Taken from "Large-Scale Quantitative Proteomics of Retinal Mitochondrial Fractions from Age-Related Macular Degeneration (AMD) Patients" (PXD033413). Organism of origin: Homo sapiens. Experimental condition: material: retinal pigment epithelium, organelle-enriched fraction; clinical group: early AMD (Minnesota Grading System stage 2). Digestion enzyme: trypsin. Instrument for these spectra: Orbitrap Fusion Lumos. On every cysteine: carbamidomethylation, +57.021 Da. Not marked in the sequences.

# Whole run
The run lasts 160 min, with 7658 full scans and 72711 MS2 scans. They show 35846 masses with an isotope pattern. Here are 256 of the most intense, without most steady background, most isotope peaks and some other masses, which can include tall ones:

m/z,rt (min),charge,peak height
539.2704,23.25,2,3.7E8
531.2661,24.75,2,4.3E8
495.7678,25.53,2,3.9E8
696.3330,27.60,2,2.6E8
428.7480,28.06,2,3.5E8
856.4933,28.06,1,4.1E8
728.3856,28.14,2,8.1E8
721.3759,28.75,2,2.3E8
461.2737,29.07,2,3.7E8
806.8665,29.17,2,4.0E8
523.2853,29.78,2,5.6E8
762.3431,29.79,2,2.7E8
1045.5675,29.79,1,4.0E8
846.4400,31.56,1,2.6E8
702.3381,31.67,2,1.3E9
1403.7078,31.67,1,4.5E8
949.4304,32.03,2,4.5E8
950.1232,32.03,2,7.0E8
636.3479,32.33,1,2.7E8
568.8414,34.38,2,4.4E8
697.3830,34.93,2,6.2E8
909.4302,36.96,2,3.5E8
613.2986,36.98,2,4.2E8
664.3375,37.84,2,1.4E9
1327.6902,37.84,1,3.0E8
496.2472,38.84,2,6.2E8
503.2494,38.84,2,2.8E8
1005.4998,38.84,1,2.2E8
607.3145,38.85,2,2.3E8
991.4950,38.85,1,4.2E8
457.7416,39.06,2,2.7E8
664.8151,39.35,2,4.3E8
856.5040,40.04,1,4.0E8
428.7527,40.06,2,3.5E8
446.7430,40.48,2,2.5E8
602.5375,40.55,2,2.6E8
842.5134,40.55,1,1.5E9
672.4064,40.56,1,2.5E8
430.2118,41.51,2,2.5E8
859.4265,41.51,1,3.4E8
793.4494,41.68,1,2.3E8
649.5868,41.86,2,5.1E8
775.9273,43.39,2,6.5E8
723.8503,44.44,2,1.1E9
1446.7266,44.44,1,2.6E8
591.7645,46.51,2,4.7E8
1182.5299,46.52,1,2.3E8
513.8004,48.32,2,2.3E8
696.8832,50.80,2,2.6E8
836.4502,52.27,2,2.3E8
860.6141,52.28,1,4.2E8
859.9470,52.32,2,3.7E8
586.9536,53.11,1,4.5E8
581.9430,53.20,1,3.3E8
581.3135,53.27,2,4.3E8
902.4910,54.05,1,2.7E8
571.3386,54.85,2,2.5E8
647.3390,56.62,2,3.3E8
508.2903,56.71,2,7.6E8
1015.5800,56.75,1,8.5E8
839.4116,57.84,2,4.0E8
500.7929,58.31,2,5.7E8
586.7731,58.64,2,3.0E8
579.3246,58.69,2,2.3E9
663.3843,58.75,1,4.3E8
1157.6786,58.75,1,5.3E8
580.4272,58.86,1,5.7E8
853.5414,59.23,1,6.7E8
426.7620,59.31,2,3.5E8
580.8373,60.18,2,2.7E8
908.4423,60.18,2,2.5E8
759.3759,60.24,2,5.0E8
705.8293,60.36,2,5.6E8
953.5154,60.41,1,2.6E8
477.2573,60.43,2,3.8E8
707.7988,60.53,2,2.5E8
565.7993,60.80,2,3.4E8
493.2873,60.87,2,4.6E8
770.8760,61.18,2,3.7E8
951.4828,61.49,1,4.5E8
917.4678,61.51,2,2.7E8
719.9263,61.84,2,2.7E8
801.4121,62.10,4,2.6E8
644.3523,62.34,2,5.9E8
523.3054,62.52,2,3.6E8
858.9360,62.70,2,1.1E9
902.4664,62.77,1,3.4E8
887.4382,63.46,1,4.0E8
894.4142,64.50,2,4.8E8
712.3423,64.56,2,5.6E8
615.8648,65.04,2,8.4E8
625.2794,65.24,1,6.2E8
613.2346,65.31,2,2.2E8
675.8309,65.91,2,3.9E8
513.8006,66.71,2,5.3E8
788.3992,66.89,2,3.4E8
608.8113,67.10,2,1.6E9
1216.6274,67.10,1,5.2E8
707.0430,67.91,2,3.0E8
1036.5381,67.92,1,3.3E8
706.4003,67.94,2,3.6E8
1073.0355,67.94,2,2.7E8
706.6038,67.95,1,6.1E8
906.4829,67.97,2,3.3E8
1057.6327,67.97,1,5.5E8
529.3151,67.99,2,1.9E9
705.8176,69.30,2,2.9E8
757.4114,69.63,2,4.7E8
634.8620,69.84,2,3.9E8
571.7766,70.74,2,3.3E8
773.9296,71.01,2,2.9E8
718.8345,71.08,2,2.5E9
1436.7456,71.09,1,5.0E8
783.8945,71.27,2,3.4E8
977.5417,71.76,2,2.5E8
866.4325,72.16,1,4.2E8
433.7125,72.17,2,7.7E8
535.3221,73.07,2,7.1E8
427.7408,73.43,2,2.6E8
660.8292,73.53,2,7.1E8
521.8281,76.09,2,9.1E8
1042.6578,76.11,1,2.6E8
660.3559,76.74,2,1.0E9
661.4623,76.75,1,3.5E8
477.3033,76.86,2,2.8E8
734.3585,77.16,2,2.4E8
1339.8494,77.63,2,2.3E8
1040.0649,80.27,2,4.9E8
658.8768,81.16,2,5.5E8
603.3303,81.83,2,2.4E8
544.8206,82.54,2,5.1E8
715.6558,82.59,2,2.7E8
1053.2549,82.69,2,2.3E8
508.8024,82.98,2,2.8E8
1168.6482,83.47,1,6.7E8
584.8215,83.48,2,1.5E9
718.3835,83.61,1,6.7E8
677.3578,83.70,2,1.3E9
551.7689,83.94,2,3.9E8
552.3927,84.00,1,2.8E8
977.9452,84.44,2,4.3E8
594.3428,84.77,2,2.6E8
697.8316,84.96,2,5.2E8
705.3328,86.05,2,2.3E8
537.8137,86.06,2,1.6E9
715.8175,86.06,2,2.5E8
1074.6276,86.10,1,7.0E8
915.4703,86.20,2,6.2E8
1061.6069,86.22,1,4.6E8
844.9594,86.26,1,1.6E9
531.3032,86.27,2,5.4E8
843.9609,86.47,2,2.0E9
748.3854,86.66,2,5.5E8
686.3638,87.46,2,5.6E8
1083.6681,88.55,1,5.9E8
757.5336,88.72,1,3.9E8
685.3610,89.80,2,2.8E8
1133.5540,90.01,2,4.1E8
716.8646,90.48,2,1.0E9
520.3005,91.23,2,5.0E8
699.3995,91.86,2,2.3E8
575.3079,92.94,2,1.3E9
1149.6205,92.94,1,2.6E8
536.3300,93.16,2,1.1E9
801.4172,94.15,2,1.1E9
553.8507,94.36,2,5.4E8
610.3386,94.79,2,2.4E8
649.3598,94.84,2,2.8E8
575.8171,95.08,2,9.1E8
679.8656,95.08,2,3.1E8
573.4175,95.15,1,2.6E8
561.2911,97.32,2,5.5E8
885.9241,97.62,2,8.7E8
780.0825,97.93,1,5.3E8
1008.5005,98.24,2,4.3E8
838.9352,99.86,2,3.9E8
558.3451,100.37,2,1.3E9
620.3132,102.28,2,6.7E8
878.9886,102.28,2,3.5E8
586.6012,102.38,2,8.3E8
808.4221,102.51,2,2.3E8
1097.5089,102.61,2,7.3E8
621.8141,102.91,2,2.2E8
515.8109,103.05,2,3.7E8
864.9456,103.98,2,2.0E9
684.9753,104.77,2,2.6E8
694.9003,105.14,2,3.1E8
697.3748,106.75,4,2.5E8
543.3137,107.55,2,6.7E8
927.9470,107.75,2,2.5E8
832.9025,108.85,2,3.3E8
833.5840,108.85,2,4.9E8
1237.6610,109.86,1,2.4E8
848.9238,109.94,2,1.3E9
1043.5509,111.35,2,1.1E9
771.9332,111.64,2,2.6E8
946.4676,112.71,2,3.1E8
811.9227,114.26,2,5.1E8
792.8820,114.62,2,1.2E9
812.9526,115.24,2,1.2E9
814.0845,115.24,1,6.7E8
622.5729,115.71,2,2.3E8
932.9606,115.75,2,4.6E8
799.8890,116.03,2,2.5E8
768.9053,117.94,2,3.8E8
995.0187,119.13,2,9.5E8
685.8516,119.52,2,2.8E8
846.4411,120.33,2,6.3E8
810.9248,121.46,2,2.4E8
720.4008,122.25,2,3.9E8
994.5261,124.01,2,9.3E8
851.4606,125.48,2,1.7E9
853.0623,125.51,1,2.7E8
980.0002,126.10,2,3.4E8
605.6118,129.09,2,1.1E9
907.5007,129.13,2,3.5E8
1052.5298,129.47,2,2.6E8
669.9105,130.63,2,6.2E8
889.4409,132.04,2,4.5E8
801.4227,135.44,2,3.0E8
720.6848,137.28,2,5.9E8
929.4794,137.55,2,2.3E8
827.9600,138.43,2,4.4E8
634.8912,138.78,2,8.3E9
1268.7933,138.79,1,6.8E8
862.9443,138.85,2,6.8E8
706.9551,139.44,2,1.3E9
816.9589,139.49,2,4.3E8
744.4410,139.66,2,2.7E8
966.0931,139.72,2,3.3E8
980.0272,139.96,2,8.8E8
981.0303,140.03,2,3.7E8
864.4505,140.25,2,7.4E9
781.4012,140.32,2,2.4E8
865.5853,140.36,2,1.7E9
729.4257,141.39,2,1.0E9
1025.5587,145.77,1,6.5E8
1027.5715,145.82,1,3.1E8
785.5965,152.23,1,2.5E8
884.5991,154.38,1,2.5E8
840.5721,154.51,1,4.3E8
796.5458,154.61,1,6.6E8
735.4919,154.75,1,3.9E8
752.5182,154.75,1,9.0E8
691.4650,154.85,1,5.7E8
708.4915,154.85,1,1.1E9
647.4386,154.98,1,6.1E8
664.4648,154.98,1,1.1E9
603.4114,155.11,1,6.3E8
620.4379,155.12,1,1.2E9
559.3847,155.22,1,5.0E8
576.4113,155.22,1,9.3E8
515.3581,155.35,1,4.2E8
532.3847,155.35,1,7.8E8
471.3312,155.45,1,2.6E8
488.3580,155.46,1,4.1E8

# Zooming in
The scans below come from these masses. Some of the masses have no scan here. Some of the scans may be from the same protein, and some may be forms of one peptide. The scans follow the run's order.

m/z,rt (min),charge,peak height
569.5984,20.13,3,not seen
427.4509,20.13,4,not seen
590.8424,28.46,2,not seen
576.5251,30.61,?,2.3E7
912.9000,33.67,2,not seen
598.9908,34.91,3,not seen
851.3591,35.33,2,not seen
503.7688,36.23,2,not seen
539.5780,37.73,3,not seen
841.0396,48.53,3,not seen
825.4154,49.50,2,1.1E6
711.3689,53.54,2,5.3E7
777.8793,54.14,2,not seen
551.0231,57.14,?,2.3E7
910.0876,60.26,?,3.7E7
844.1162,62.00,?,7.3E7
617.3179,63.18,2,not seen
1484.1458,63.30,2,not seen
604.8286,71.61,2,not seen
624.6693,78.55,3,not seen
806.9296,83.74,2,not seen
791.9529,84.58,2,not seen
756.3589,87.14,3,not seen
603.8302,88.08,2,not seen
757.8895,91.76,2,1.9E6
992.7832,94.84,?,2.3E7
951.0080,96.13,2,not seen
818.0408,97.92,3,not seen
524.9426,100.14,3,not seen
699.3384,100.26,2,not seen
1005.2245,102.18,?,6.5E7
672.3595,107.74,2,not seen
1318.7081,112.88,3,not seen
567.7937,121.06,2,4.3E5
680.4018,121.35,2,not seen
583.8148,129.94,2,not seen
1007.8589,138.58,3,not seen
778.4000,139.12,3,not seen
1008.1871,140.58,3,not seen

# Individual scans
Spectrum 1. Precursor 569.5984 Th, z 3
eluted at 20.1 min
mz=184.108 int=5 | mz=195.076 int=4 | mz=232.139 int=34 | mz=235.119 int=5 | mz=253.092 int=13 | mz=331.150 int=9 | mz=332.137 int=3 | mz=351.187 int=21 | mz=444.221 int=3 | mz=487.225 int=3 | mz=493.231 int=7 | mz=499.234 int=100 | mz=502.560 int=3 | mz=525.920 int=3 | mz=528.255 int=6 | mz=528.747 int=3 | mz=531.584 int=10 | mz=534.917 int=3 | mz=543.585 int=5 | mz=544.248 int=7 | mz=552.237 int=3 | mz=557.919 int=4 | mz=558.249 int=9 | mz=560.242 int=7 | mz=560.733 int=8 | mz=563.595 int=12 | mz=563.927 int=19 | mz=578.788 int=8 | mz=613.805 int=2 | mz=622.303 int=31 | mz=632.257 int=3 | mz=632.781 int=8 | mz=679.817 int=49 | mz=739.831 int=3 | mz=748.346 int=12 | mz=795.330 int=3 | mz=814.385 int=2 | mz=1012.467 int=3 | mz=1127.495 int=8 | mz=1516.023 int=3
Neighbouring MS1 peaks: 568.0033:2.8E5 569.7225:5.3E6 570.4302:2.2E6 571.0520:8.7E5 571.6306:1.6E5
Best match: NPHDSTGAPETRPDGR - 99%
Peak labels: 184.108 -> a2, 195.076 -> b2-NH3, 232.139 -> y2, 235.119 -> int(PH), 253.092 -> int(HD), 331.150 -> b3-H2O, 332.137 -> b3-NH3, 351.187 -> y6²⁺, 444.221 -> y4, 499.234 -> y14³⁺, 531.584 -> y15³⁺, 563.595 -> precursor-H2O³⁺, 563.927 -> precursor-NH3³⁺, 578.788 -> y11²⁺, 622.303 -> y12²⁺, 679.817 -> y13²⁺, 739.831 -> y14-NH3²⁺, 748.346 -> y14²⁺

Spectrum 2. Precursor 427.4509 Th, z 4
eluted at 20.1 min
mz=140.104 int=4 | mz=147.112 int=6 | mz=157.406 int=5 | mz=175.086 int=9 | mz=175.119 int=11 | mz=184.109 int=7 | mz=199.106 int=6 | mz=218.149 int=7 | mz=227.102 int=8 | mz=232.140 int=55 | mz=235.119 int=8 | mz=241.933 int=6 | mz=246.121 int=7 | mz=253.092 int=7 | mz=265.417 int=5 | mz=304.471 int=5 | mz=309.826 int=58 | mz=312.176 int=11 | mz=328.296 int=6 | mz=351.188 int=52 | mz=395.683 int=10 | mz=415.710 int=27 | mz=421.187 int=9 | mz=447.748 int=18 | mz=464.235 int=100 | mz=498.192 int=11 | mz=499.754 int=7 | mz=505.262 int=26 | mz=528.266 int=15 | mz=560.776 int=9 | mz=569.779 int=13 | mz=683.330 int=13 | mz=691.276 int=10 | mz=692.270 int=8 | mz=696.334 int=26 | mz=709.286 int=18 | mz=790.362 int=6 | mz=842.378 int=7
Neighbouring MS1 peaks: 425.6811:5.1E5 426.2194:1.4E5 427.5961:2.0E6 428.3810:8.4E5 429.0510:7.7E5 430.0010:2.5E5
Best match: NPHDSTGAPETRPDGR - 99%
Peak labels: 175.086 -> b3²⁺, 175.119 -> y1, 184.109 -> a2, 199.106 -> int(PE-CO), 227.102 -> int(PE), 232.140 -> y2, 235.119 -> int(PH), 253.092 -> int(HD), 309.826 -> y8³⁺, 351.188 -> y6²⁺, 415.710 -> y7²⁺, 464.235 -> y8²⁺, 499.754 -> y9²⁺, 528.266 -> y10²⁺, 569.779 -> y11-H2O²⁺, 691.276 -> b7-H2O, 696.334 -> int(PETRPD), 709.286 -> b7

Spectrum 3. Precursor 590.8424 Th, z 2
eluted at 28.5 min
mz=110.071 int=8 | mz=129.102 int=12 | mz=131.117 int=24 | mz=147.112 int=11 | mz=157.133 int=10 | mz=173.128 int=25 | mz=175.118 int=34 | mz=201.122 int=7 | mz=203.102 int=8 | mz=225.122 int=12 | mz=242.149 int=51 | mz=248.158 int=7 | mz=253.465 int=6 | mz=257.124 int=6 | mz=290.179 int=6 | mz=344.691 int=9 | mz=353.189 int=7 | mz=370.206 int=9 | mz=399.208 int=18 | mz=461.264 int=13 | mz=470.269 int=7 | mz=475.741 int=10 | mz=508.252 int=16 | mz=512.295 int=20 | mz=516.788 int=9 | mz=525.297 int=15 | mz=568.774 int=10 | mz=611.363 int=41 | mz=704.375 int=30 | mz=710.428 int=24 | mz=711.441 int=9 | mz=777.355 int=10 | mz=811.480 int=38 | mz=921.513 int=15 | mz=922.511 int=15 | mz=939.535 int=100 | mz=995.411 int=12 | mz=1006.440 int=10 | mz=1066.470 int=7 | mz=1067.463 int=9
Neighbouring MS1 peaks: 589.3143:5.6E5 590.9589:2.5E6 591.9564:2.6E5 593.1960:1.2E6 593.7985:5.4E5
Best match: LQQTVVLSHR - 99%
Peak labels: 110.071 -> Imm-H, 173.128 -> int(TV-CO), 175.118 -> y1, 201.122 -> int(TV), 225.122 -> b2-NH3, 242.149 -> b2, 257.124 -> int(QQ), 370.206 -> b3, 399.208 -> y3, 461.264 -> y8-H2O²⁺, 470.269 -> y8²⁺, 512.295 -> y4, 525.297 -> y9-H2O²⁺, 611.363 -> y5, 710.428 -> y6, 811.480 -> y7, 921.513 -> y8-H2O, 922.511 -> y8-NH3, 939.535 -> y8

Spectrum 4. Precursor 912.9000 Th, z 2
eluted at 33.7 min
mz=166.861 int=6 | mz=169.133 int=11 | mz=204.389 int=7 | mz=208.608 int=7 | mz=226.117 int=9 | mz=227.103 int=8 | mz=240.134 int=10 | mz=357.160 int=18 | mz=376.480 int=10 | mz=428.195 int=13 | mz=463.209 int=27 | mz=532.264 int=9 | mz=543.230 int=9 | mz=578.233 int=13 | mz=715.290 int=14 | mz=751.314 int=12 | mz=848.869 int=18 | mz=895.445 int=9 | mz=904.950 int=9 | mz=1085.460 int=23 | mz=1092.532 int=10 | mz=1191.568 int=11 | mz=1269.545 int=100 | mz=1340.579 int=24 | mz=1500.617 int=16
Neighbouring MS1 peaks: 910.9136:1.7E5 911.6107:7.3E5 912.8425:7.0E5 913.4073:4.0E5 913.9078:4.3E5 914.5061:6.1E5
Best match: GAPVCAPSPCLHDGACR - 99%
Peak labels: 226.117 -> b3, 357.160 -> int(PVC), 428.195 -> int(APVC), 463.209 -> y4, 543.230 -> y9²⁺, 578.233 -> y5, 715.290 -> y6, 848.869 -> y15²⁺, 1085.460 -> y9, 1269.545 -> y11, 1340.579 -> y12, 1500.617 -> y13

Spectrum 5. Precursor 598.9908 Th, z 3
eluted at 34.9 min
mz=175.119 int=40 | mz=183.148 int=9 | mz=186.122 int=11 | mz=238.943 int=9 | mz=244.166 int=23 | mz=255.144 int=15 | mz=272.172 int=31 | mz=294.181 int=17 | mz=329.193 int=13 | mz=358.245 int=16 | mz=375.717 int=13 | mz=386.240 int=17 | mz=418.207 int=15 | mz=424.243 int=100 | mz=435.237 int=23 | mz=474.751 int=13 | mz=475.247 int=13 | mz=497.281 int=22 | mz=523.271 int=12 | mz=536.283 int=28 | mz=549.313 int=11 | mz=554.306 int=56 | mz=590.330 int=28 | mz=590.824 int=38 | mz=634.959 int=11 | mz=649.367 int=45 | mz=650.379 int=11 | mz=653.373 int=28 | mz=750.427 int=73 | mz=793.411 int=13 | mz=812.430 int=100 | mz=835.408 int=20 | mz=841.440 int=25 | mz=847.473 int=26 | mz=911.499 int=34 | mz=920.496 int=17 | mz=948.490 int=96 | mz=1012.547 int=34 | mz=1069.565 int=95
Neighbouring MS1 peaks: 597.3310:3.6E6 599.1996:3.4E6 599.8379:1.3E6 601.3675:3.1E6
Best match: LPERPGPSNPPVGPAPGR - 90%
Peak labels: 175.119 -> y1, 183.148 -> a2, 294.181 -> int(PPV), 329.193 -> y3, 375.717 -> y8²⁺, 424.243 -> y9²⁺, 474.751 -> b9²⁺, 497.281 -> y5, 523.271 -> b10²⁺, 554.306 -> y6, 653.373 -> y7, 750.427 -> y8, 841.440 -> y17²⁺, 847.473 -> y9, 920.496 -> a9, 948.490 -> b9
Further peaks fit a co-eluting peptide: KGTVYLTPYR, charge 2, m/z 599.33; its peaks: 186.122 -> b2, 386.240 -> b4, 435.237 -> y3, 536.283 -> y4, 649.367 -> y5, 812.430 -> y6, 911.499 -> y7, 1012.547 -> y8, 1069.565 -> y9

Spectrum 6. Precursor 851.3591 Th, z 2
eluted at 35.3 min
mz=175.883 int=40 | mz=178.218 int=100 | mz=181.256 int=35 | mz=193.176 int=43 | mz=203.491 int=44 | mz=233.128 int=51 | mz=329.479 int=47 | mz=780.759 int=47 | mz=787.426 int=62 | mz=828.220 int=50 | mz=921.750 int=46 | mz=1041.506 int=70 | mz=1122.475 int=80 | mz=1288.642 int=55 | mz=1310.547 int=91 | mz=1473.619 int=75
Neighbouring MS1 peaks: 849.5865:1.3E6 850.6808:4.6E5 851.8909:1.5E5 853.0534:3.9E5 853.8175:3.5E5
Best match: MPYSTSGNQICCAGR - 60%
Peak labels: 1122.475 -> y10, 1310.547 -> y12, 1473.619 -> y13

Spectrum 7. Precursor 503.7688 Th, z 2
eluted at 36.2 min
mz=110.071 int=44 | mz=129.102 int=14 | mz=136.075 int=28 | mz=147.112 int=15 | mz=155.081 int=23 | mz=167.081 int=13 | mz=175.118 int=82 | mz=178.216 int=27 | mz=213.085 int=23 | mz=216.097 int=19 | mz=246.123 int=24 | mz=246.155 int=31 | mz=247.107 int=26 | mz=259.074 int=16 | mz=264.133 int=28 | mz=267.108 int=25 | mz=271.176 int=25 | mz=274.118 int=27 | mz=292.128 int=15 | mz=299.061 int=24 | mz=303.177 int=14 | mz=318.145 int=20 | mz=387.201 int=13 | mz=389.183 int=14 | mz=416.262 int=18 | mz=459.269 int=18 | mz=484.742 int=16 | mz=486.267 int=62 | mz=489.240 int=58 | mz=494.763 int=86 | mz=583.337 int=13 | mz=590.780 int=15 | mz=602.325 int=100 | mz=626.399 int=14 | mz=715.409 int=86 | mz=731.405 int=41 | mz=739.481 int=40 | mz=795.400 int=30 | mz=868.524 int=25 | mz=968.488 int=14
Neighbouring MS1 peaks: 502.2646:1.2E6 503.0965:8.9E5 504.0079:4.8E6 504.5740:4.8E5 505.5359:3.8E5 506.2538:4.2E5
Best match: QYILNEAR - 99%
Peak labels: 136.075 -> Imm-Y, 175.118 -> y1, 246.155 -> y2, 264.133 -> a2, 274.118 -> b2-H2O, 292.128 -> b2, 387.201 -> b3-H2O, 489.240 -> y4, 494.763 -> precursor-H2O²⁺, 602.325 -> y5, 715.409 -> y6

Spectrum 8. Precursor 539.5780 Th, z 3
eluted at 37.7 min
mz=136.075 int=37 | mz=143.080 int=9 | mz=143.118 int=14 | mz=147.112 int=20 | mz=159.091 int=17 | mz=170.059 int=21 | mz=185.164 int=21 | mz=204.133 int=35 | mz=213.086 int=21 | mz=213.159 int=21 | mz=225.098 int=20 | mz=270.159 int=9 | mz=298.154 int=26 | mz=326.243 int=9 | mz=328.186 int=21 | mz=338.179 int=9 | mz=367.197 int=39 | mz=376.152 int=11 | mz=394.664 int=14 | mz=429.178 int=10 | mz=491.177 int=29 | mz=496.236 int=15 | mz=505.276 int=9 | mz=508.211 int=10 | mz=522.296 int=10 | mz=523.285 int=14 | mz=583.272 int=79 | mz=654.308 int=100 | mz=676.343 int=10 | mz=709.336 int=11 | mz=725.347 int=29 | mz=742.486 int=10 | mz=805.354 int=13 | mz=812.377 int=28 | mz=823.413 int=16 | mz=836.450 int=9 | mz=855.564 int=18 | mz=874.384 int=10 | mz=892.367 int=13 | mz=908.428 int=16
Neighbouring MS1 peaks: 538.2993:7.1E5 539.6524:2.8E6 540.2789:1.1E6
Best match: WKPDYDSAASEYGK - 99%
Peak labels: 136.075 -> Imm-Y, 143.080 -> int(AA), 147.112 -> y1, 159.091 -> Imm-W, 204.133 -> y2, 213.086 -> int(PD), 298.154 -> b2-NH3, 367.197 -> y3, 376.152 -> int(PDY), 394.664 -> b6-NH3²⁺, 491.177 -> int(PDYD), 496.236 -> y4, 583.272 -> y5, 654.308 -> y6, 725.347 -> y7, 805.354 -> b6, 812.377 -> y8, 874.384 -> b7-H2O

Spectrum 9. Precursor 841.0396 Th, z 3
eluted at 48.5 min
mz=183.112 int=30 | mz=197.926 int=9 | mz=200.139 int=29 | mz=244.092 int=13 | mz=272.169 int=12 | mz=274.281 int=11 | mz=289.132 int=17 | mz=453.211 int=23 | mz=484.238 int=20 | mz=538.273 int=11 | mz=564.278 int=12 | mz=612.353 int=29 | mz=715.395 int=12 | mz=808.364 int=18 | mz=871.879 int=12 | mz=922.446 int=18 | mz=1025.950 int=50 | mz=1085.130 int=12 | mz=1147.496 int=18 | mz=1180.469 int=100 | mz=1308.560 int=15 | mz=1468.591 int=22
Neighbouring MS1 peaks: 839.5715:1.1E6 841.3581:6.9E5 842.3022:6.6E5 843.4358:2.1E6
Best match: QVGADPSAIDVCKPCDCDTVGTR - 90%
Peak labels: 200.139 -> a2, 244.092 -> int(GAD), 289.132 -> int(CK), 453.211 -> b5-H2O, 484.238 -> int(PSAID), 808.364 -> y7, 1025.950 -> y18²⁺, 1147.496 -> y21²⁺, 1180.469 -> y10, 1308.560 -> y11, 1468.591 -> y12

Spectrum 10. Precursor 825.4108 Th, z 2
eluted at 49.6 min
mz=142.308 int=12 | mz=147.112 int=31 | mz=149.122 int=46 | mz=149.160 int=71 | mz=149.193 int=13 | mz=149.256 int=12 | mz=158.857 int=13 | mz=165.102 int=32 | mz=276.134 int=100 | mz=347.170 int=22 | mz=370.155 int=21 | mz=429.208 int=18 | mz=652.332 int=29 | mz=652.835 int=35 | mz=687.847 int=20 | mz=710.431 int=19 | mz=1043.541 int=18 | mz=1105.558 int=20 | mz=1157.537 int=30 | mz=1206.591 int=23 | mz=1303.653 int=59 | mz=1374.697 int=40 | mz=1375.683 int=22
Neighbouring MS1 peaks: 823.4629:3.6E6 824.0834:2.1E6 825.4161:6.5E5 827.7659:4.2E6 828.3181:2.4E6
Best match: FQAPTGEEKESWIK - 90%
Peak labels: 147.112 -> y1, 276.134 -> b2, 347.170 -> b3, 652.332 -> y11²⁺, 652.835 -> y11²⁺+i, 687.847 -> y12²⁺, 1105.558 -> y9, 1206.591 -> y10, 1303.653 -> y11, 1374.697 -> y12

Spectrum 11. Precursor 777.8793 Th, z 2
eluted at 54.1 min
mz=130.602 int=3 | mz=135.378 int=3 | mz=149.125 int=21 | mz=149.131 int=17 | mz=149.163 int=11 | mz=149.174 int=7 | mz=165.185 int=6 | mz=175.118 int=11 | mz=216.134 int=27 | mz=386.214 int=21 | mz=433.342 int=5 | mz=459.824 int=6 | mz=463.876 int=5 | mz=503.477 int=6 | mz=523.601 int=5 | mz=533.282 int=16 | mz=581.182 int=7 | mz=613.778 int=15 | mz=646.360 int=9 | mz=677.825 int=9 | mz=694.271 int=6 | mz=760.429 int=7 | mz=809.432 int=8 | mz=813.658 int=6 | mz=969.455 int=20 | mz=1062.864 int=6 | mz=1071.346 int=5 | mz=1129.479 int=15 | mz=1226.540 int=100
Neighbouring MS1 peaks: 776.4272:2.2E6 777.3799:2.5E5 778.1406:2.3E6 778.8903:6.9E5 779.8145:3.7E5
Best match: LSKPCCYIFPGGR - 99%
Peak labels: 175.118 -> y1, 216.134 -> int(SK), 386.214 -> y4, 533.282 -> y5, 581.182 -> int(PCCY), 613.778 -> y10²⁺, 646.360 -> y6, 677.825 -> y11²⁺, 694.271 -> int(PCCYI), 809.432 -> y7, 969.455 -> y8, 1129.479 -> y9, 1226.540 -> y10

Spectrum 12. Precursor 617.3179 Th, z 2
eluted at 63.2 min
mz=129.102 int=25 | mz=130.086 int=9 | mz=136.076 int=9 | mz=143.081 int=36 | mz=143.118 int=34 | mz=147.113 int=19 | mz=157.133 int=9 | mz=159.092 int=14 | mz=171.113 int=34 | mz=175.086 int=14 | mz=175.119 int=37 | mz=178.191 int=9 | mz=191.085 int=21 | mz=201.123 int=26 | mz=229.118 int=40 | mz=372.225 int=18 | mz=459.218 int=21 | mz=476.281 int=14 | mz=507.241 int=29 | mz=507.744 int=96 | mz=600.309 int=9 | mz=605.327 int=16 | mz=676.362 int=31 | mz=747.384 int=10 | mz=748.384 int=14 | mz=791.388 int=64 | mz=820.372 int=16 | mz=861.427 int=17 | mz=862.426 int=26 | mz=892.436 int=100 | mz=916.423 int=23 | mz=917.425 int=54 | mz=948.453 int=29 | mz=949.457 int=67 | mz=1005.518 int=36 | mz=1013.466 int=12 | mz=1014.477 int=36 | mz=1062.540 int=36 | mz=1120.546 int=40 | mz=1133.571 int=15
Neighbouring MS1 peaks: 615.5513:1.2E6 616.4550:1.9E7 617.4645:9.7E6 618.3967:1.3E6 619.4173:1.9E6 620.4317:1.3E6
Best match: IDITDAETLSR - 99%
Peak labels: 175.119 -> y1, 201.123 -> a2, 229.118 -> b2, 476.281 -> y4, 605.327 -> y5, 676.362 -> y6, 791.388 -> y7, 892.436 -> y8, 1005.518 -> y9, 1120.546 -> y10

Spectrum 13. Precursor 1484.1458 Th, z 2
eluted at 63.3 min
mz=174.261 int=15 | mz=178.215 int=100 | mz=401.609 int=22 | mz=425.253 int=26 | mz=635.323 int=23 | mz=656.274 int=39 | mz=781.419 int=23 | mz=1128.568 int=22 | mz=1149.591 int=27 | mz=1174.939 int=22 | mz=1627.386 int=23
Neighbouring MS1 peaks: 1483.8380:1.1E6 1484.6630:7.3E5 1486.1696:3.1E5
Best match: SPATPQAKPDGVTATAADEEEDEYSGGLC with an M+1 precursor - 60%
Peak labels: 425.253 -> int(PQAK), 635.323 -> b7-H2O, 656.274 -> y6, 781.419 -> b8, 1149.591 -> b12

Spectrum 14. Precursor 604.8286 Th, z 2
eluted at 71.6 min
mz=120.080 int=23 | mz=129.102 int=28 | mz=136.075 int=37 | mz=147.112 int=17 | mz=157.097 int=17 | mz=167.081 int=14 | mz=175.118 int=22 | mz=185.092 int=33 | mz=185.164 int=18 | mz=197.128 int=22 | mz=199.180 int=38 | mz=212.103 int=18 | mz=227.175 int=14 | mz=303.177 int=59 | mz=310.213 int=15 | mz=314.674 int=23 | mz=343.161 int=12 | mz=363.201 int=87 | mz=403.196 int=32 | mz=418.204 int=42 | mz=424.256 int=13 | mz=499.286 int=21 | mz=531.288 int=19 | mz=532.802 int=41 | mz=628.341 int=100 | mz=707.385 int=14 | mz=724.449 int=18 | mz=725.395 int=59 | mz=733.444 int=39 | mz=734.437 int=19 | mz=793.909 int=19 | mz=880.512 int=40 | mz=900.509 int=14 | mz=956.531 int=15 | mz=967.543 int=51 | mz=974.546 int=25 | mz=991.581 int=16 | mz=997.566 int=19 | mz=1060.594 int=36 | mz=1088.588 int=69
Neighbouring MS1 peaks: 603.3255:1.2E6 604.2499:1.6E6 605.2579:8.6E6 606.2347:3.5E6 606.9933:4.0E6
Best match: GSPSFSTTALLK - 90%
Peak labels: 120.080 -> Imm-F, 129.102 -> y1-H2O, 147.112 -> y1, 532.802 -> y10²⁺, 733.444 -> y7, 880.512 -> y8, 967.543 -> y9

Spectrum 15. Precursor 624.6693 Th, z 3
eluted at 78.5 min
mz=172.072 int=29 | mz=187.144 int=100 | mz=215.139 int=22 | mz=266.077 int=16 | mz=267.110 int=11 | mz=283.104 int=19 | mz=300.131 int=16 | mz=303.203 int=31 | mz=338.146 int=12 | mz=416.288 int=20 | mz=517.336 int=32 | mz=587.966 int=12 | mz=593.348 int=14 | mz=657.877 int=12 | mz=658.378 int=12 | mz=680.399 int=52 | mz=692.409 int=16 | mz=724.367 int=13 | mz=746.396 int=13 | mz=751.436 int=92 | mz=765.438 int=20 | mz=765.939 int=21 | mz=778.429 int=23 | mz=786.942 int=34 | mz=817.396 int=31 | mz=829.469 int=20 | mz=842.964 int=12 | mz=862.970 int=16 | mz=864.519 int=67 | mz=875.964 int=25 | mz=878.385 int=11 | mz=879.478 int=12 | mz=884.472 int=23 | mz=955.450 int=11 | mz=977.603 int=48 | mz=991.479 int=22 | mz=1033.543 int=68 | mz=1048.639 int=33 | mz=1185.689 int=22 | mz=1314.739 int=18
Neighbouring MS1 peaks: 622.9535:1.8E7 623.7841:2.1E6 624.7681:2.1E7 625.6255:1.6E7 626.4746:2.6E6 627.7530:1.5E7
Best match: NGQTR(cit)EHALLAYTLGVK - 90%
Peak labels: 172.072 -> b2, 187.144 -> int(TL-CO), 215.139 -> int(TL), 267.110 -> int(EH), 283.104 -> b3-NH3, 300.131 -> b3, 303.203 -> y3, 338.146 -> int(EHA), 416.288 -> y4, 517.336 -> y5, 593.348 -> y11²⁺, 657.877 -> y12²⁺, 658.378 -> y12²⁺+i, 680.399 -> y6, 751.436 -> y7, 778.429 -> y14-NH3²⁺, 786.942 -> y14²⁺, 864.519 -> y8, 879.478 -> y16²⁺, 977.603 -> y9, 1048.639 -> y10, 1185.689 -> y11, 1314.739 -> y12

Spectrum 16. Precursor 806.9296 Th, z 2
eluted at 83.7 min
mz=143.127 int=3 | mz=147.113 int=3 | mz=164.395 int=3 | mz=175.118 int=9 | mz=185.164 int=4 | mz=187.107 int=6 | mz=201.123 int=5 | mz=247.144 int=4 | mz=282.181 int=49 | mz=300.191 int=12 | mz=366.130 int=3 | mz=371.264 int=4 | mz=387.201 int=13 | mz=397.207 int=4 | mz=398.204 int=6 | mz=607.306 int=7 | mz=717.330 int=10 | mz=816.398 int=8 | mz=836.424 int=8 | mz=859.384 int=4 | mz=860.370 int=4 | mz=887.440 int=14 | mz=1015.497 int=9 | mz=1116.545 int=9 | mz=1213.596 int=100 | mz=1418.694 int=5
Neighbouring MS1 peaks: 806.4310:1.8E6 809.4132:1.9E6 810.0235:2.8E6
Best match: VSIVPTQAVCGLPDR with an M+1 precursor - 99%
Peak labels: 175.118 -> y1, 187.107 -> b2, 201.123 -> int(SI), 282.181 -> b3-H2O, 300.191 -> b3, 387.201 -> y3, 398.204 -> int(PTQA), 607.306 -> y11²⁺, 717.330 -> y6, 816.398 -> y7, 887.440 -> y8, 1015.497 -> y9, 1116.545 -> y10, 1213.596 -> y11

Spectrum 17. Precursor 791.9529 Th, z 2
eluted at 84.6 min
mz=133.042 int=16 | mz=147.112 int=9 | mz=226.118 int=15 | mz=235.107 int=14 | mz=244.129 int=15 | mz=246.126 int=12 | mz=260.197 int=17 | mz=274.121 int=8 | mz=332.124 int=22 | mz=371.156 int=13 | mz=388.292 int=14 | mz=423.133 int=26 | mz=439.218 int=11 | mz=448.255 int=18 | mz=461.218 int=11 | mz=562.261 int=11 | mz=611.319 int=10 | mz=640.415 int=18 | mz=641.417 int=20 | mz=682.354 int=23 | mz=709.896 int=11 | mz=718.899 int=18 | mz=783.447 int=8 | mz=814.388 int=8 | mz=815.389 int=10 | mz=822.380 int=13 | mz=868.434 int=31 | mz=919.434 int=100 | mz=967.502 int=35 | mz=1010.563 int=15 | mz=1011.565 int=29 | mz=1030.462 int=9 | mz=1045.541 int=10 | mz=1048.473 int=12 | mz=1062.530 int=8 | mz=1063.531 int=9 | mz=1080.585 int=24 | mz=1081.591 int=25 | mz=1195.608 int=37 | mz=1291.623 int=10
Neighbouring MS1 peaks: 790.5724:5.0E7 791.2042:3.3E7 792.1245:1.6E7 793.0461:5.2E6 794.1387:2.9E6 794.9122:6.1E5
Best match: GSFK(me2)YAWVLDKLK - 90%
Peak labels: 147.112 -> y1, 260.197 -> y2, 274.121 -> b3-H2O, 388.292 -> y3, 448.255 -> b4, 611.319 -> b5, 682.354 -> b6, 709.896 -> b12-H2O²⁺, 718.899 -> b12²⁺, 868.434 -> b7, 967.502 -> b8, 1080.585 -> b9, 1081.591 -> b9+i, 1195.608 -> b10

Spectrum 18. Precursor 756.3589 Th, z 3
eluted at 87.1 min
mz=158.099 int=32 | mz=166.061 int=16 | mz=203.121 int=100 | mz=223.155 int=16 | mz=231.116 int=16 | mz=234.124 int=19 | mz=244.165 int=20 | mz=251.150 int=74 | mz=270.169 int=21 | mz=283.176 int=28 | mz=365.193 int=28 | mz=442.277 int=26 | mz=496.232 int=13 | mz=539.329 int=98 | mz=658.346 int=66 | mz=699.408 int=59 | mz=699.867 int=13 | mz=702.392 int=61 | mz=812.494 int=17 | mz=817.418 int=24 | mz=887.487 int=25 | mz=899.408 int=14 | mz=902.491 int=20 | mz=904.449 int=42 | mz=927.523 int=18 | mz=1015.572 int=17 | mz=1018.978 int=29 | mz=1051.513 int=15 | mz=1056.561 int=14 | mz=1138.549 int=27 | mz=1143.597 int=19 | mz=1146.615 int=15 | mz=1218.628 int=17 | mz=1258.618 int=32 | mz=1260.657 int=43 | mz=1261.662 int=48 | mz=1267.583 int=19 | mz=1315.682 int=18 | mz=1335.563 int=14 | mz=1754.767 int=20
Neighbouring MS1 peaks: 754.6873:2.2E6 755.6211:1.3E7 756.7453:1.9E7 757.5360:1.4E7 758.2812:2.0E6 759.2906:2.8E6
Best match: MVPGKPMCVESFSDYPPLGR - 99%
Peak labels: 203.121 -> a2, 231.116 -> b2, 270.169 -> y5²⁺, 283.176 -> int(PGK), 442.277 -> y4, 539.329 -> y5, 702.392 -> y6, 817.418 -> y7, 904.449 -> y8, 1018.978 -> y18²⁺, 1051.513 -> y9, 1138.549 -> y10, 1267.583 -> y11, 1754.767 -> y15

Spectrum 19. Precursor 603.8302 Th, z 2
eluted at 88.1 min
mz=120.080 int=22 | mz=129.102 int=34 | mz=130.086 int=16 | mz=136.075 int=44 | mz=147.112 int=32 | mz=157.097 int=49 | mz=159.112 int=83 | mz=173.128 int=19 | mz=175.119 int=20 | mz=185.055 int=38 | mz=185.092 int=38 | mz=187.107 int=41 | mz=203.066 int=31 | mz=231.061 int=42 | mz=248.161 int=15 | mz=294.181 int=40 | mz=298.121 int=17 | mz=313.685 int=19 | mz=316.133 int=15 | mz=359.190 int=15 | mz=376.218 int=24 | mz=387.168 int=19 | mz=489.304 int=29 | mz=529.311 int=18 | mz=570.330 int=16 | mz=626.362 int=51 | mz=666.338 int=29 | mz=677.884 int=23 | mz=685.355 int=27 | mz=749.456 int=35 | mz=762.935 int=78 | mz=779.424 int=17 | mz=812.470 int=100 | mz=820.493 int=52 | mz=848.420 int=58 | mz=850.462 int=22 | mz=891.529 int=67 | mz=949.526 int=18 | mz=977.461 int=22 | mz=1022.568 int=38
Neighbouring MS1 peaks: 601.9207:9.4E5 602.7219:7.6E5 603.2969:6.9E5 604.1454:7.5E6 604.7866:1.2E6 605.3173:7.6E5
Best match: SPMAAFLIQTK - 99%
Peak labels: 120.080 -> Imm-F, 129.102 -> y1-H2O, 130.086 -> y1-NH3, 147.112 -> y1, 157.097 -> a2, 185.092 -> b2, 248.161 -> y2, 298.121 -> b3-H2O, 316.133 -> b3, 359.190 -> y3-NH3, 376.218 -> y3, 387.168 -> b4, 489.304 -> y4, 749.456 -> y6, 820.493 -> y7, 891.529 -> y8, 1022.568 -> y9
Further peaks fit a co-eluting peptide: DDEYDYLFK, charge 2, m/z 604.26; its peaks: 231.061 -> b2, 294.181 -> y2, 570.330 -> y4, 685.355 -> y5, 848.420 -> y6, 977.461 -> y7

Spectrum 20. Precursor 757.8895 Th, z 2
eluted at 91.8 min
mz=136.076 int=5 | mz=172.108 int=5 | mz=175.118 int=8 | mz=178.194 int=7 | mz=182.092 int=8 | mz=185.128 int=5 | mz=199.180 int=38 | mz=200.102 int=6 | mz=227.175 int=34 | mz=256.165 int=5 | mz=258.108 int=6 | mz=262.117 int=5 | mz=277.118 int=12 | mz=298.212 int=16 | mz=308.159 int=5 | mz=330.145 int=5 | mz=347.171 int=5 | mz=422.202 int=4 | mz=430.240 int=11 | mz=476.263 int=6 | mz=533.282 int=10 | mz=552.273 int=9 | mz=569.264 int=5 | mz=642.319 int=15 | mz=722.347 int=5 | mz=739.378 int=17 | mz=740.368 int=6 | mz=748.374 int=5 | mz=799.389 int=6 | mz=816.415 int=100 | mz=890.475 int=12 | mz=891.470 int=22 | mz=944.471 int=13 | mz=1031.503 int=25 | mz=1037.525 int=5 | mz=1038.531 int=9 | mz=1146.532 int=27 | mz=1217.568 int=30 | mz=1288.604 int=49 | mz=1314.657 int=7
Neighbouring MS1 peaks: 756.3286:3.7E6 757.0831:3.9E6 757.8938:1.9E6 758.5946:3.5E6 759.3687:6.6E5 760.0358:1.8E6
Best match: LLAADSQPWGGPFR - 99%
Peak labels: 175.118 -> y1, 185.128 -> int(LA), 199.180 -> a2, 227.175 -> b2, 256.165 -> int(LAA), 258.108 -> int(AAD), 298.212 -> b3, 476.263 -> y4, 533.282 -> y5, 799.389 -> y7-NH3, 816.415 -> y7, 944.471 -> y8, 1031.503 -> y9, 1146.532 -> y10, 1217.568 -> y11, 1288.604 -> y12

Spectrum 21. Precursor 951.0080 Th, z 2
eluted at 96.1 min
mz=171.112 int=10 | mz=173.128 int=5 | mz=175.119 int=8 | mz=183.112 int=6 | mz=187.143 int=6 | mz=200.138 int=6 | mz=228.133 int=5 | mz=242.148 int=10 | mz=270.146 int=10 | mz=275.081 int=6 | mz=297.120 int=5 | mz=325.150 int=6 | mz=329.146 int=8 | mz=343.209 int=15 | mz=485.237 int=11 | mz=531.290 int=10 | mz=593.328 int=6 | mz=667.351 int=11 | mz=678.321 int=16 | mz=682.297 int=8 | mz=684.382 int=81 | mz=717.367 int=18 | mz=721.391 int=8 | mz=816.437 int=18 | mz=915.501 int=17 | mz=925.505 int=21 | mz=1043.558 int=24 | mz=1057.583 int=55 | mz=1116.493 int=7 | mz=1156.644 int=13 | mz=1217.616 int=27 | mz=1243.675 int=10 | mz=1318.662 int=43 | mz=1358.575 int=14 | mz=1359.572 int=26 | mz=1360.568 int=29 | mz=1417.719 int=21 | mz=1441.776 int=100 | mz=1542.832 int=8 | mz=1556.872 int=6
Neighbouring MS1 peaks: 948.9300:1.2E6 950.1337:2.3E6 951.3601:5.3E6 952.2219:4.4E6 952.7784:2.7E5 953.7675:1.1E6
Best match: LSSATPTSLQVVWSTPAR - 99%
Peak labels: 173.128 -> a2, 175.119 -> y1, 183.112 -> b2-H2O, 270.146 -> b3-H2O, 343.209 -> y3, 531.290 -> y5, 717.367 -> y6, 721.391 -> y13²⁺, 816.437 -> y7, 915.501 -> y8, 1043.558 -> y9, 1156.644 -> y10, 1243.675 -> y11, 1441.776 -> y13, 1542.832 -> y14
Further peaks fit a co-eluting peptide: VAEGQVTCPYLPPFPAR, charge 2, m/z 951.48; its peaks: 171.112 -> b2, 485.237 -> b5, 684.382 -> y6, 1057.583 -> y9, 1217.616 -> y10, 1318.662 -> y11, 1417.719 -> y12

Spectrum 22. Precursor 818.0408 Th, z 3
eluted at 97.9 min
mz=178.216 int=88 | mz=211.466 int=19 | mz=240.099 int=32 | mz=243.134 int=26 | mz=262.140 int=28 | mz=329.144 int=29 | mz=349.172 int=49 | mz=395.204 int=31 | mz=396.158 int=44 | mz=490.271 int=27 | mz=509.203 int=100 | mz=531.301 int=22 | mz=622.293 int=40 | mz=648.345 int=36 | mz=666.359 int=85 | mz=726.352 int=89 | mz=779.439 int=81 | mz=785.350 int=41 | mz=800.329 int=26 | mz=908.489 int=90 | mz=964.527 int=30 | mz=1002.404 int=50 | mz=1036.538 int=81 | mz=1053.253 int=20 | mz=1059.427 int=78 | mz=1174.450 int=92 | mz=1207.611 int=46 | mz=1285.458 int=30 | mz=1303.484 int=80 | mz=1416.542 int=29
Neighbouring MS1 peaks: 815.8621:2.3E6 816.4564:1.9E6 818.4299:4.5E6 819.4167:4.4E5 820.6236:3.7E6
Best match: GLHSLSALEQLEDGGCYLCSDK - 99%
Peak labels: 243.134 -> int(LE), 262.140 -> y2, 349.172 -> y3, 395.204 -> b4, 490.271 -> b5-H2O, 509.203 -> y4, 622.293 -> y5, 648.345 -> b7-H2O, 666.359 -> b7, 779.439 -> b8, 785.350 -> y6, 908.489 -> b9, 1002.404 -> y8, 1036.538 -> b10, 1059.427 -> y9, 1174.450 -> y10, 1303.484 -> y11

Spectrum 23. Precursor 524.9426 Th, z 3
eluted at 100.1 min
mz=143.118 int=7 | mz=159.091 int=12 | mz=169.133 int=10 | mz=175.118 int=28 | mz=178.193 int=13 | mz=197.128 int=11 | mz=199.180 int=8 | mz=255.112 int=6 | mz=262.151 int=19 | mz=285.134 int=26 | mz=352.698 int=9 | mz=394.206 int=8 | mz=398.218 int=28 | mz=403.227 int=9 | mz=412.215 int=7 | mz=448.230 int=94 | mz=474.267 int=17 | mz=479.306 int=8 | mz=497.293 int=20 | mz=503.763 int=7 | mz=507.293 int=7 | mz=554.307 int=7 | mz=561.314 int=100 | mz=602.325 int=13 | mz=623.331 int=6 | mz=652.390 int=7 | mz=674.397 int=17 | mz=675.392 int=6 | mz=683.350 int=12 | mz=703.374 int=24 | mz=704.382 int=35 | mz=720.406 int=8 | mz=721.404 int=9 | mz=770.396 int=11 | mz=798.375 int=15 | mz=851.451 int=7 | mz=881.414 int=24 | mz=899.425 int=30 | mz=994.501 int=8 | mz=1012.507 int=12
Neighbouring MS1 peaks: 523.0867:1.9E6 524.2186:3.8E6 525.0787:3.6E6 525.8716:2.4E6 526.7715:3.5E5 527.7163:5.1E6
Best match: FHLVGEDTLLWSR - 99%
Peak labels: 159.091 -> Imm-W, 175.118 -> y1, 262.151 -> y2, 285.134 -> b2, 398.218 -> b3, 448.230 -> y3, 554.307 -> b5, 561.314 -> y4, 674.397 -> y5, 683.350 -> b6, 798.375 -> b7, 881.414 -> b8-H2O, 899.425 -> b8, 994.501 -> b9-H2O, 1012.507 -> b9
Further peaks fit a co-eluting peptide: VPPAINQFTQALDR, charge 3, m/z 523.95; its peaks: 197.128 -> b2, 403.227 -> y3, 474.267 -> y4, 602.325 -> y5, 703.374 -> y6, 720.406 -> b7

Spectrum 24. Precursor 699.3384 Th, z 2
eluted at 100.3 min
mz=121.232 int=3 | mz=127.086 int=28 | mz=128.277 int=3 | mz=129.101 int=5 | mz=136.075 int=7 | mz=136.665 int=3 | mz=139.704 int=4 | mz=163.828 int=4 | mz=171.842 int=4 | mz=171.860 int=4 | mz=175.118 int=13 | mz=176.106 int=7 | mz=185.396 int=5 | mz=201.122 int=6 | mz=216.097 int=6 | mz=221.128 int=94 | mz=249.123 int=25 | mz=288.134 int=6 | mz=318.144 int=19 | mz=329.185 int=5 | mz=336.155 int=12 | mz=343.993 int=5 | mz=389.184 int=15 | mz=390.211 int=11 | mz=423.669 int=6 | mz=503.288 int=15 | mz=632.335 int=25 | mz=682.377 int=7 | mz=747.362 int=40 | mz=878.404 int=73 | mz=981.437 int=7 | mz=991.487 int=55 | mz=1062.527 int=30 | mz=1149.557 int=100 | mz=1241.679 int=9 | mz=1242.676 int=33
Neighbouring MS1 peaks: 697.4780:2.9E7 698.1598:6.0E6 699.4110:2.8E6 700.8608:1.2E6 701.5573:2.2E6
Best match: TFSALMDELSQR - 99%
Peak labels: 175.118 -> y1, 201.122 -> int(LS), 216.097 -> int(SQ), 221.128 -> a2, 249.123 -> b2, 318.144 -> b3-H2O, 336.155 -> b3, 389.184 -> b4-H2O, 390.211 -> y3, 503.288 -> y4, 632.335 -> y5, 747.362 -> y6, 878.404 -> y7, 991.487 -> y8, 1062.527 -> y9, 1149.557 -> y10

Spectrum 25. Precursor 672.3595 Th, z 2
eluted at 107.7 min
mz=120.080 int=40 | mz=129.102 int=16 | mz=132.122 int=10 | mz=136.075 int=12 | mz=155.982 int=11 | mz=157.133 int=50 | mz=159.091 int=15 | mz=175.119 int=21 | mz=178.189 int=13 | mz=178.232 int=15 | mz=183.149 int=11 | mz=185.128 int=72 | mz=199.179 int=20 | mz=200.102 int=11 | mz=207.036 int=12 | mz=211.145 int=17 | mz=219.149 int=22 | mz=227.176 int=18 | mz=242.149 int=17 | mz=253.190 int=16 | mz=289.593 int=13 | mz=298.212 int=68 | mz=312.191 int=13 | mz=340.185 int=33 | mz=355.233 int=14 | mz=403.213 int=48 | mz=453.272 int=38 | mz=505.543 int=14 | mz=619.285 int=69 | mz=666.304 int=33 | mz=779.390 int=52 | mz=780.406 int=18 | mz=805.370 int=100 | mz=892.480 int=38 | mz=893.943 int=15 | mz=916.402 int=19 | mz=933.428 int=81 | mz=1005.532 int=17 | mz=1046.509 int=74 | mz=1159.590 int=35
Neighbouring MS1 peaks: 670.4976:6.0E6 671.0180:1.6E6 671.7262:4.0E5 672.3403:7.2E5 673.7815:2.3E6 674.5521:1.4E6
Best match: ALLLQWSEPMR - 99%
Peak labels: 157.133 -> a2, 159.091 -> Imm-W, 175.119 -> y1, 185.128 -> b2, 199.179 -> int(LL-CO), 227.176 -> int(LL), 242.149 -> int(LQ), 298.212 -> b3, 355.233 -> int(LLQ), 403.213 -> y3, 619.285 -> y5, 805.370 -> y6, 916.402 -> y7-NH3, 933.428 -> y7, 1046.509 -> y8, 1159.590 -> y9

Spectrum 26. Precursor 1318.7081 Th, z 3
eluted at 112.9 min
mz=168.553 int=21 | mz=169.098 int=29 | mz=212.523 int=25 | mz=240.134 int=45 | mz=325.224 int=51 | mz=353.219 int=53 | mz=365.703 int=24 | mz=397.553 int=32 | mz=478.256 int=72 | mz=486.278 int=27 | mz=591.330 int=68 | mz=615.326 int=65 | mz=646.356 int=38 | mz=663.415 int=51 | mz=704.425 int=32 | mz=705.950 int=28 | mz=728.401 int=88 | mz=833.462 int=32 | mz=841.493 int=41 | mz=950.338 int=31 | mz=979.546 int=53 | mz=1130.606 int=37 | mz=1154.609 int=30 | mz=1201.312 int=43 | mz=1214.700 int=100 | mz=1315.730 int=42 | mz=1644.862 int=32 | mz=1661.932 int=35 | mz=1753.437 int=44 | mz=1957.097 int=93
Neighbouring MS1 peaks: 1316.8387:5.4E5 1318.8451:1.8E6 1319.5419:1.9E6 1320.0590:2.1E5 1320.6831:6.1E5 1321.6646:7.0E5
Best match: APALPPPPSVAPSTGAAQWTVPTVSGSLTPQPTQPPPKPK with an M+1 precursor - 60%
Peak labels: 169.098 -> b2, 240.134 -> b3, 325.224 -> a4, 353.219 -> b4, 486.278 -> y9-H2O²⁺, 663.415 -> y6, 1214.700 -> y11, 1315.730 -> y12, 1957.097 -> y19

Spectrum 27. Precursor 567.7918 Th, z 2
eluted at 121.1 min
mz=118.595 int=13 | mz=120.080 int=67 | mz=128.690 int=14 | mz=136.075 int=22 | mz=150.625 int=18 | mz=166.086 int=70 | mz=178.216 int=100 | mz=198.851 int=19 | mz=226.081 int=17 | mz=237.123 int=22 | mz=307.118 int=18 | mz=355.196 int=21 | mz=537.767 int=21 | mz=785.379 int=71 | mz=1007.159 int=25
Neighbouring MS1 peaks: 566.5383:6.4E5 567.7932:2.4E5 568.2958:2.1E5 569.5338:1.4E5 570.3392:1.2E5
Best match: GPLSAKGTADAF - 75%
Peak labels: 120.080 -> Imm-F, 166.086 -> y1, 237.123 -> y2, 355.196 -> b4

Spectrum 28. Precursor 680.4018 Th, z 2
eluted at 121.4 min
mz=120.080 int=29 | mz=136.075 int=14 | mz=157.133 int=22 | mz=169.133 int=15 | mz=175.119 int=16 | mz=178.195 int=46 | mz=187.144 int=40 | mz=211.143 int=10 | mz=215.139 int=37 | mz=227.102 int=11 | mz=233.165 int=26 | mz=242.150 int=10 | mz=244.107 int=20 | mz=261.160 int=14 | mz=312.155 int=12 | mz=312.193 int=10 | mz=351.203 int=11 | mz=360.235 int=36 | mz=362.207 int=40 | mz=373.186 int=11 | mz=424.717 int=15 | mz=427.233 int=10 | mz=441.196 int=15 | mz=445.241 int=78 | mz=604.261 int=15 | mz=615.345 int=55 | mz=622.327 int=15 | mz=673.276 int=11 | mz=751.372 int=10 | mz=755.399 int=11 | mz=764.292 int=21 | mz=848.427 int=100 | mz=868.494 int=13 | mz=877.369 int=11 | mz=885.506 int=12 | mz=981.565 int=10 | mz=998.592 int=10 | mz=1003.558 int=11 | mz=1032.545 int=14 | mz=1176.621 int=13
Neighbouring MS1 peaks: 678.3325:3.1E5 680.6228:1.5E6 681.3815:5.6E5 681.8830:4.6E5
Best match: TLFILR(cit)GLPGSGK - 40%
Peak labels: 120.080 -> Imm-F, 187.144 -> a2, 215.139 -> b2, 362.207 -> b3, 427.233 -> y5-H2O, 445.241 -> y5, 615.345 -> y7, 755.399 -> y8-NH3, 868.494 -> y9-NH3, 885.506 -> y9, 981.565 -> y10-NH3, 998.592 -> y10

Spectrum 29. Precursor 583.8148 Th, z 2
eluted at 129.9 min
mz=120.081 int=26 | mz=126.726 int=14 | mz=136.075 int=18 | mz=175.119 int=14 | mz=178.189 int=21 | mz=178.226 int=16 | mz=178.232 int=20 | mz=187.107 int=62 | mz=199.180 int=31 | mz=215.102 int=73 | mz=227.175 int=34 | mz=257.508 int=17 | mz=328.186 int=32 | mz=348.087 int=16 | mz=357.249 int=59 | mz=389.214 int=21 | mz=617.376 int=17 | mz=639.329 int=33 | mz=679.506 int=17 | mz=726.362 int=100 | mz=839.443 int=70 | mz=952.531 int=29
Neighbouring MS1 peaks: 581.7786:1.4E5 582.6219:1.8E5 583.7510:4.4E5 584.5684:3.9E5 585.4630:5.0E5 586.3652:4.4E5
Best match: DVLLSFVMSR - 99%
Peak labels: 120.081 -> Imm-F, 175.119 -> y1, 187.107 -> a2, 199.180 -> int(LL-CO), 215.102 -> b2, 227.175 -> int(LL), 328.186 -> b3, 639.329 -> y5, 726.362 -> y6, 839.443 -> y7, 952.531 -> y8

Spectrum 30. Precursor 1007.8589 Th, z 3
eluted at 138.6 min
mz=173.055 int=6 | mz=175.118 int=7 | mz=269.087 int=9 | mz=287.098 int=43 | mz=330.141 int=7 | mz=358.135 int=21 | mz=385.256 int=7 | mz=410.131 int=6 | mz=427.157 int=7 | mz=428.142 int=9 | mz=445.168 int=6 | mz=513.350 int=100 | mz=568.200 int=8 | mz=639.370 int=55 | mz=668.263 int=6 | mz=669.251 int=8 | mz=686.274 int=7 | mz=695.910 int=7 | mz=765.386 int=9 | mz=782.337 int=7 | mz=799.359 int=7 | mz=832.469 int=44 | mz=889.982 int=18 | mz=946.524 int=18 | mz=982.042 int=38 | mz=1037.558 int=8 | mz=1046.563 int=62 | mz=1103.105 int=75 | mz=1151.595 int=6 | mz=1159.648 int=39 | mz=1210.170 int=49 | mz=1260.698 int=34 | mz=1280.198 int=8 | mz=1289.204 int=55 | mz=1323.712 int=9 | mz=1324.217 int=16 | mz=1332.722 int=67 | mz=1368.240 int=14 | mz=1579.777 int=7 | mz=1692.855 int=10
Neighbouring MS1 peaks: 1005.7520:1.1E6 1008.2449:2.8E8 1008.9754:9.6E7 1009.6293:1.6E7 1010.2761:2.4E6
Best match: DGNASGTTLLEALDCILPPTRPTDKPLR - 99%
Peak labels: 173.055 -> b2, 175.118 -> y1, 269.087 -> b3-H2O, 287.098 -> b3, 330.141 -> a4, 358.135 -> b4, 385.256 -> y3, 427.157 -> b5-H2O, 428.142 -> b5-NH3, 445.168 -> b5, 513.350 -> y4, 639.370 -> y11²⁺, 686.274 -> b8-H2O, 695.910 -> y12²⁺, 799.359 -> b9-H2O, 832.469 -> y14²⁺, 889.982 -> y15²⁺, 946.524 -> y16²⁺, 982.042 -> y17²⁺, 1037.558 -> y18-H2O²⁺, 1046.563 -> y18²⁺, 1103.105 -> y19²⁺, 1159.648 -> y20²⁺, 1210.170 -> y21²⁺, 1260.698 -> y22²⁺, 1280.198 -> y23-H2O²⁺, 1289.204 -> y23²⁺, 1323.712 -> y24-H2O²⁺, 1324.217 -> y24-NH3²⁺, 1332.722 -> y24²⁺, 1368.240 -> y25²⁺

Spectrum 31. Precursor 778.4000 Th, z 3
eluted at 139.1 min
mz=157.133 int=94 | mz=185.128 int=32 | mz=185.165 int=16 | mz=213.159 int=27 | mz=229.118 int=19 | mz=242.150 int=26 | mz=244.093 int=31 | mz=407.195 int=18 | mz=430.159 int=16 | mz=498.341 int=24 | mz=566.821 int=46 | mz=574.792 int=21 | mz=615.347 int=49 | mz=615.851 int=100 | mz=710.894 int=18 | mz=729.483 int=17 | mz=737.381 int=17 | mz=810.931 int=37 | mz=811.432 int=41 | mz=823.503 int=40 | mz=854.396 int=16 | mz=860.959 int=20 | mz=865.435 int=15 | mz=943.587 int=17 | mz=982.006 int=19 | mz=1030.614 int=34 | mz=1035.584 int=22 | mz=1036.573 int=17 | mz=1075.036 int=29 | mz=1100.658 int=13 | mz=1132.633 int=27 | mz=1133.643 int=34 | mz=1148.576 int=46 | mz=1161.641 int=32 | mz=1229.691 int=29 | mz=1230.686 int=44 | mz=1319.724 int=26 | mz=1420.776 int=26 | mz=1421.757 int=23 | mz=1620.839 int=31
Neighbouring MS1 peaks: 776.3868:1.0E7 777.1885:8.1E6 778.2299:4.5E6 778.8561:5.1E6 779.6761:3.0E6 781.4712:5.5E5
Best match: ALGEDQVAETSAMSDVLKDILK - 90%
Peak labels: 157.133 -> a2, 185.128 -> b2, 242.150 -> b3, 430.159 -> int(GEDQ), 710.894 -> y13²⁺, 729.483 -> y6, 810.931 -> y15²⁺, 811.432 -> y15²⁺+i, 943.587 -> y8, 982.006 -> y18²⁺, 1030.614 -> y9, 1075.036 -> y20²⁺, 1161.641 -> y10, 1319.724 -> y12, 1420.776 -> y13, 1620.839 -> y15
Further peaks fit a co-eluting peptide: LVLPPPDPLDLPLR, charge 2, m/z 777.96; its peaks: 213.159 -> b2, 498.341 -> y4, 823.503 -> y7, 1035.584 -> y9, 1132.633 -> y10, 1229.691 -> y11

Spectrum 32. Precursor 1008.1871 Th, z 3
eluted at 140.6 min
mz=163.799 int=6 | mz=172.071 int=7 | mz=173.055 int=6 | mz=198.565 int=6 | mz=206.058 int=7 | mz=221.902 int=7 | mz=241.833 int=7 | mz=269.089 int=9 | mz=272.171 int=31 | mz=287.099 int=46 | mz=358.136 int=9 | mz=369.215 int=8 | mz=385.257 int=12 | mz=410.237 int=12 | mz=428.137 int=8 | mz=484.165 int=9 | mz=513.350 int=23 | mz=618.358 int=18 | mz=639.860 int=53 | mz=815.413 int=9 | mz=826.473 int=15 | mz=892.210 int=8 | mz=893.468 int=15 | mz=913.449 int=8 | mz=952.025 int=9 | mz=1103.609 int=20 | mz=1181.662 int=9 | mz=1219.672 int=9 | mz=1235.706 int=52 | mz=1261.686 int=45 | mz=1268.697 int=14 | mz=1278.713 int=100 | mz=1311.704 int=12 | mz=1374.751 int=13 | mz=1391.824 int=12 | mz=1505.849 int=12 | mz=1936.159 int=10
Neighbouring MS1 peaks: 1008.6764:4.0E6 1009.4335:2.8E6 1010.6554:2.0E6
Best match: DGNASGTTLLEALDCILPPTR(cit)PTDKPLR - 40%
Peak labels: 172.071 -> int(GN), 173.055 -> b2, 269.089 -> b3-H2O, 287.099 -> b3, 358.136 -> b4, 385.257 -> y3, 428.137 -> b5-NH3, 513.350 -> y4, 639.860 -> y11²⁺, 826.473 -> y7, 1103.609 -> y19²⁺, 1181.662 -> y10, 1261.686 -> y11-NH3, 1278.713 -> y11

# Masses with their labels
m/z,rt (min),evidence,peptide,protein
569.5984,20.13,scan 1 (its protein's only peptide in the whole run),NPHDSTGAPETRPDGR,SDHAF1 (rests on one peptide)
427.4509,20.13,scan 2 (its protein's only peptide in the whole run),NPHDSTGAPETRPDGR,SDHAF1 (rests on one peptide)
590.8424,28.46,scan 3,LQQTVVLSHR,RP1L1
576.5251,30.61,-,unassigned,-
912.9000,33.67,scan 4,GAPVCAPSPCLHDGACR,CRB2
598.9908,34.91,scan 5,LPERPGPSNPPVGPAPGR,RP1L1
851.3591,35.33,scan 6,MPYSTSGNQICCAGR (uncertain),"USH2A, if the peptide is right"
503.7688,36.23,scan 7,QYILNEAR,LYRM1
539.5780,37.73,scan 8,WKPDYDSAASEYGK,NAPG
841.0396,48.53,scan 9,QVGADPSAIDVCKPCDCDTVGTR,USH2A
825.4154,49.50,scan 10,FQAPTGEEKESWIK,PLEKHO2
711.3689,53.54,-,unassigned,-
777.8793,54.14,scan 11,LSKPCCYIFPGGR,MAP1B (or a close relative)
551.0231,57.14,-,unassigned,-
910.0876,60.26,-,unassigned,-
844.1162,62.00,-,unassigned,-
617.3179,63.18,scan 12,IDITDAETLSR,CDHR1
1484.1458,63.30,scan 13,SPATPQAKPDGVTATAADEEEDEYSGGLC with an M+1 precursor (uncertain),"NAPG, if the peptide is right"
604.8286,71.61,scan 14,GSPSFSTTALLK,CDHR1
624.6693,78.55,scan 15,NGQTR(cit)EHALLAYTLGVK,EEF1A1 (or a close relative)
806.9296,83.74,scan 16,VSIVPTQAVCGLPDR with an M+1 precursor,USH2A
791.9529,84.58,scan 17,GSFK(me2)YAWVLDKLK,EEF1A1 (or a close relative)
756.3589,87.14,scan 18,MVPGKPMCVESFSDYPPLGR,EEF1A1 (or a close relative)
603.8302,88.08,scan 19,SPMAAFLIQTK,CDHR1
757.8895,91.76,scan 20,LLAADSQPWGGPFR,CRB2
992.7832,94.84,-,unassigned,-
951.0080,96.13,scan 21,LSSATPTSLQVVWSTPAR,USH2A
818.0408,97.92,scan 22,GLHSLSALEQLEDGGCYLCSDK,RP1L1
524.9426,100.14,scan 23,FHLVGEDTLLWSR,RP1L1
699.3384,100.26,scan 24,TFSALMDELSQR,RP1L1
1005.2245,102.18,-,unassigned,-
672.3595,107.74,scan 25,ALLLQWSEPMR,USH2A
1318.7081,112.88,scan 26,APALPPPPSVAPSTGAAQWTVPTVSGSLTPQPTQPPPKPK with an M+1 precursor (uncertain),"CDHR1, if the peptide is right"
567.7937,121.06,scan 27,GPLSAKGTADAF (uncertain),"IGF2R, if the peptide is right"
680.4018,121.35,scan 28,TLFILR(cit)GLPGSGK (only a guess),"CNP, if the peptide is right"
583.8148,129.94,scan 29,DVLLSFVMSR,FAM234B
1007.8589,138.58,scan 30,DGNASGTTLLEALDCILPPTRPTDKPLR,EEF1A1 (or a close relative)
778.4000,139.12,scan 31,ALGEDQVAETSAMSDVLKDILK,C2CD2
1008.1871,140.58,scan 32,DGNASGTTLLEALDCILPPTR(cit)PTDKPLR (only a guess),"EEF1A1 (or a close relative), if the peptide is right"

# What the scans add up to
- Scans 3, 5, 22, 23 and 24: 5 peptides of Retinitis pigmentosa 1-like 1 protein (RP1L1, Q8IWN7). These scans cover residues 60-71, 86-107, 164-173, 274-291 and 329-341 of its 2400 residues.
- Scans 4 and 20: 2 peptides of Protein crumbs homolog 2 (CRB2, Q5IJ48). These scans cover residues 751-764 and 1056-1072 of its 1285 residues.
- Scans 9, 16, 21 and 25: 4 peptides of Usherin (USH2A, O75445). These scans cover residues 49-63, 627-649, 2443-2460 and 4082-4092 of its 5202 residues. Scan 6 may belong here too.
- Scans 12, 14 and 19: 3 peptides of Cadherin-related family member 1 (CDHR1, Q96JP9). These scans cover residues 662-695 of its 859 residues. Scan 26 may belong here too.
- Scans 15, 17, 18 and 30: 4 peptides of Elongation factor 1-alpha 1 (EEF1A1, P68104). These scans cover residues 52-64, 130-146, 220-247 and 404-423 of its 462 residues. Each could also come from a close relative. Scan 32 may belong here too.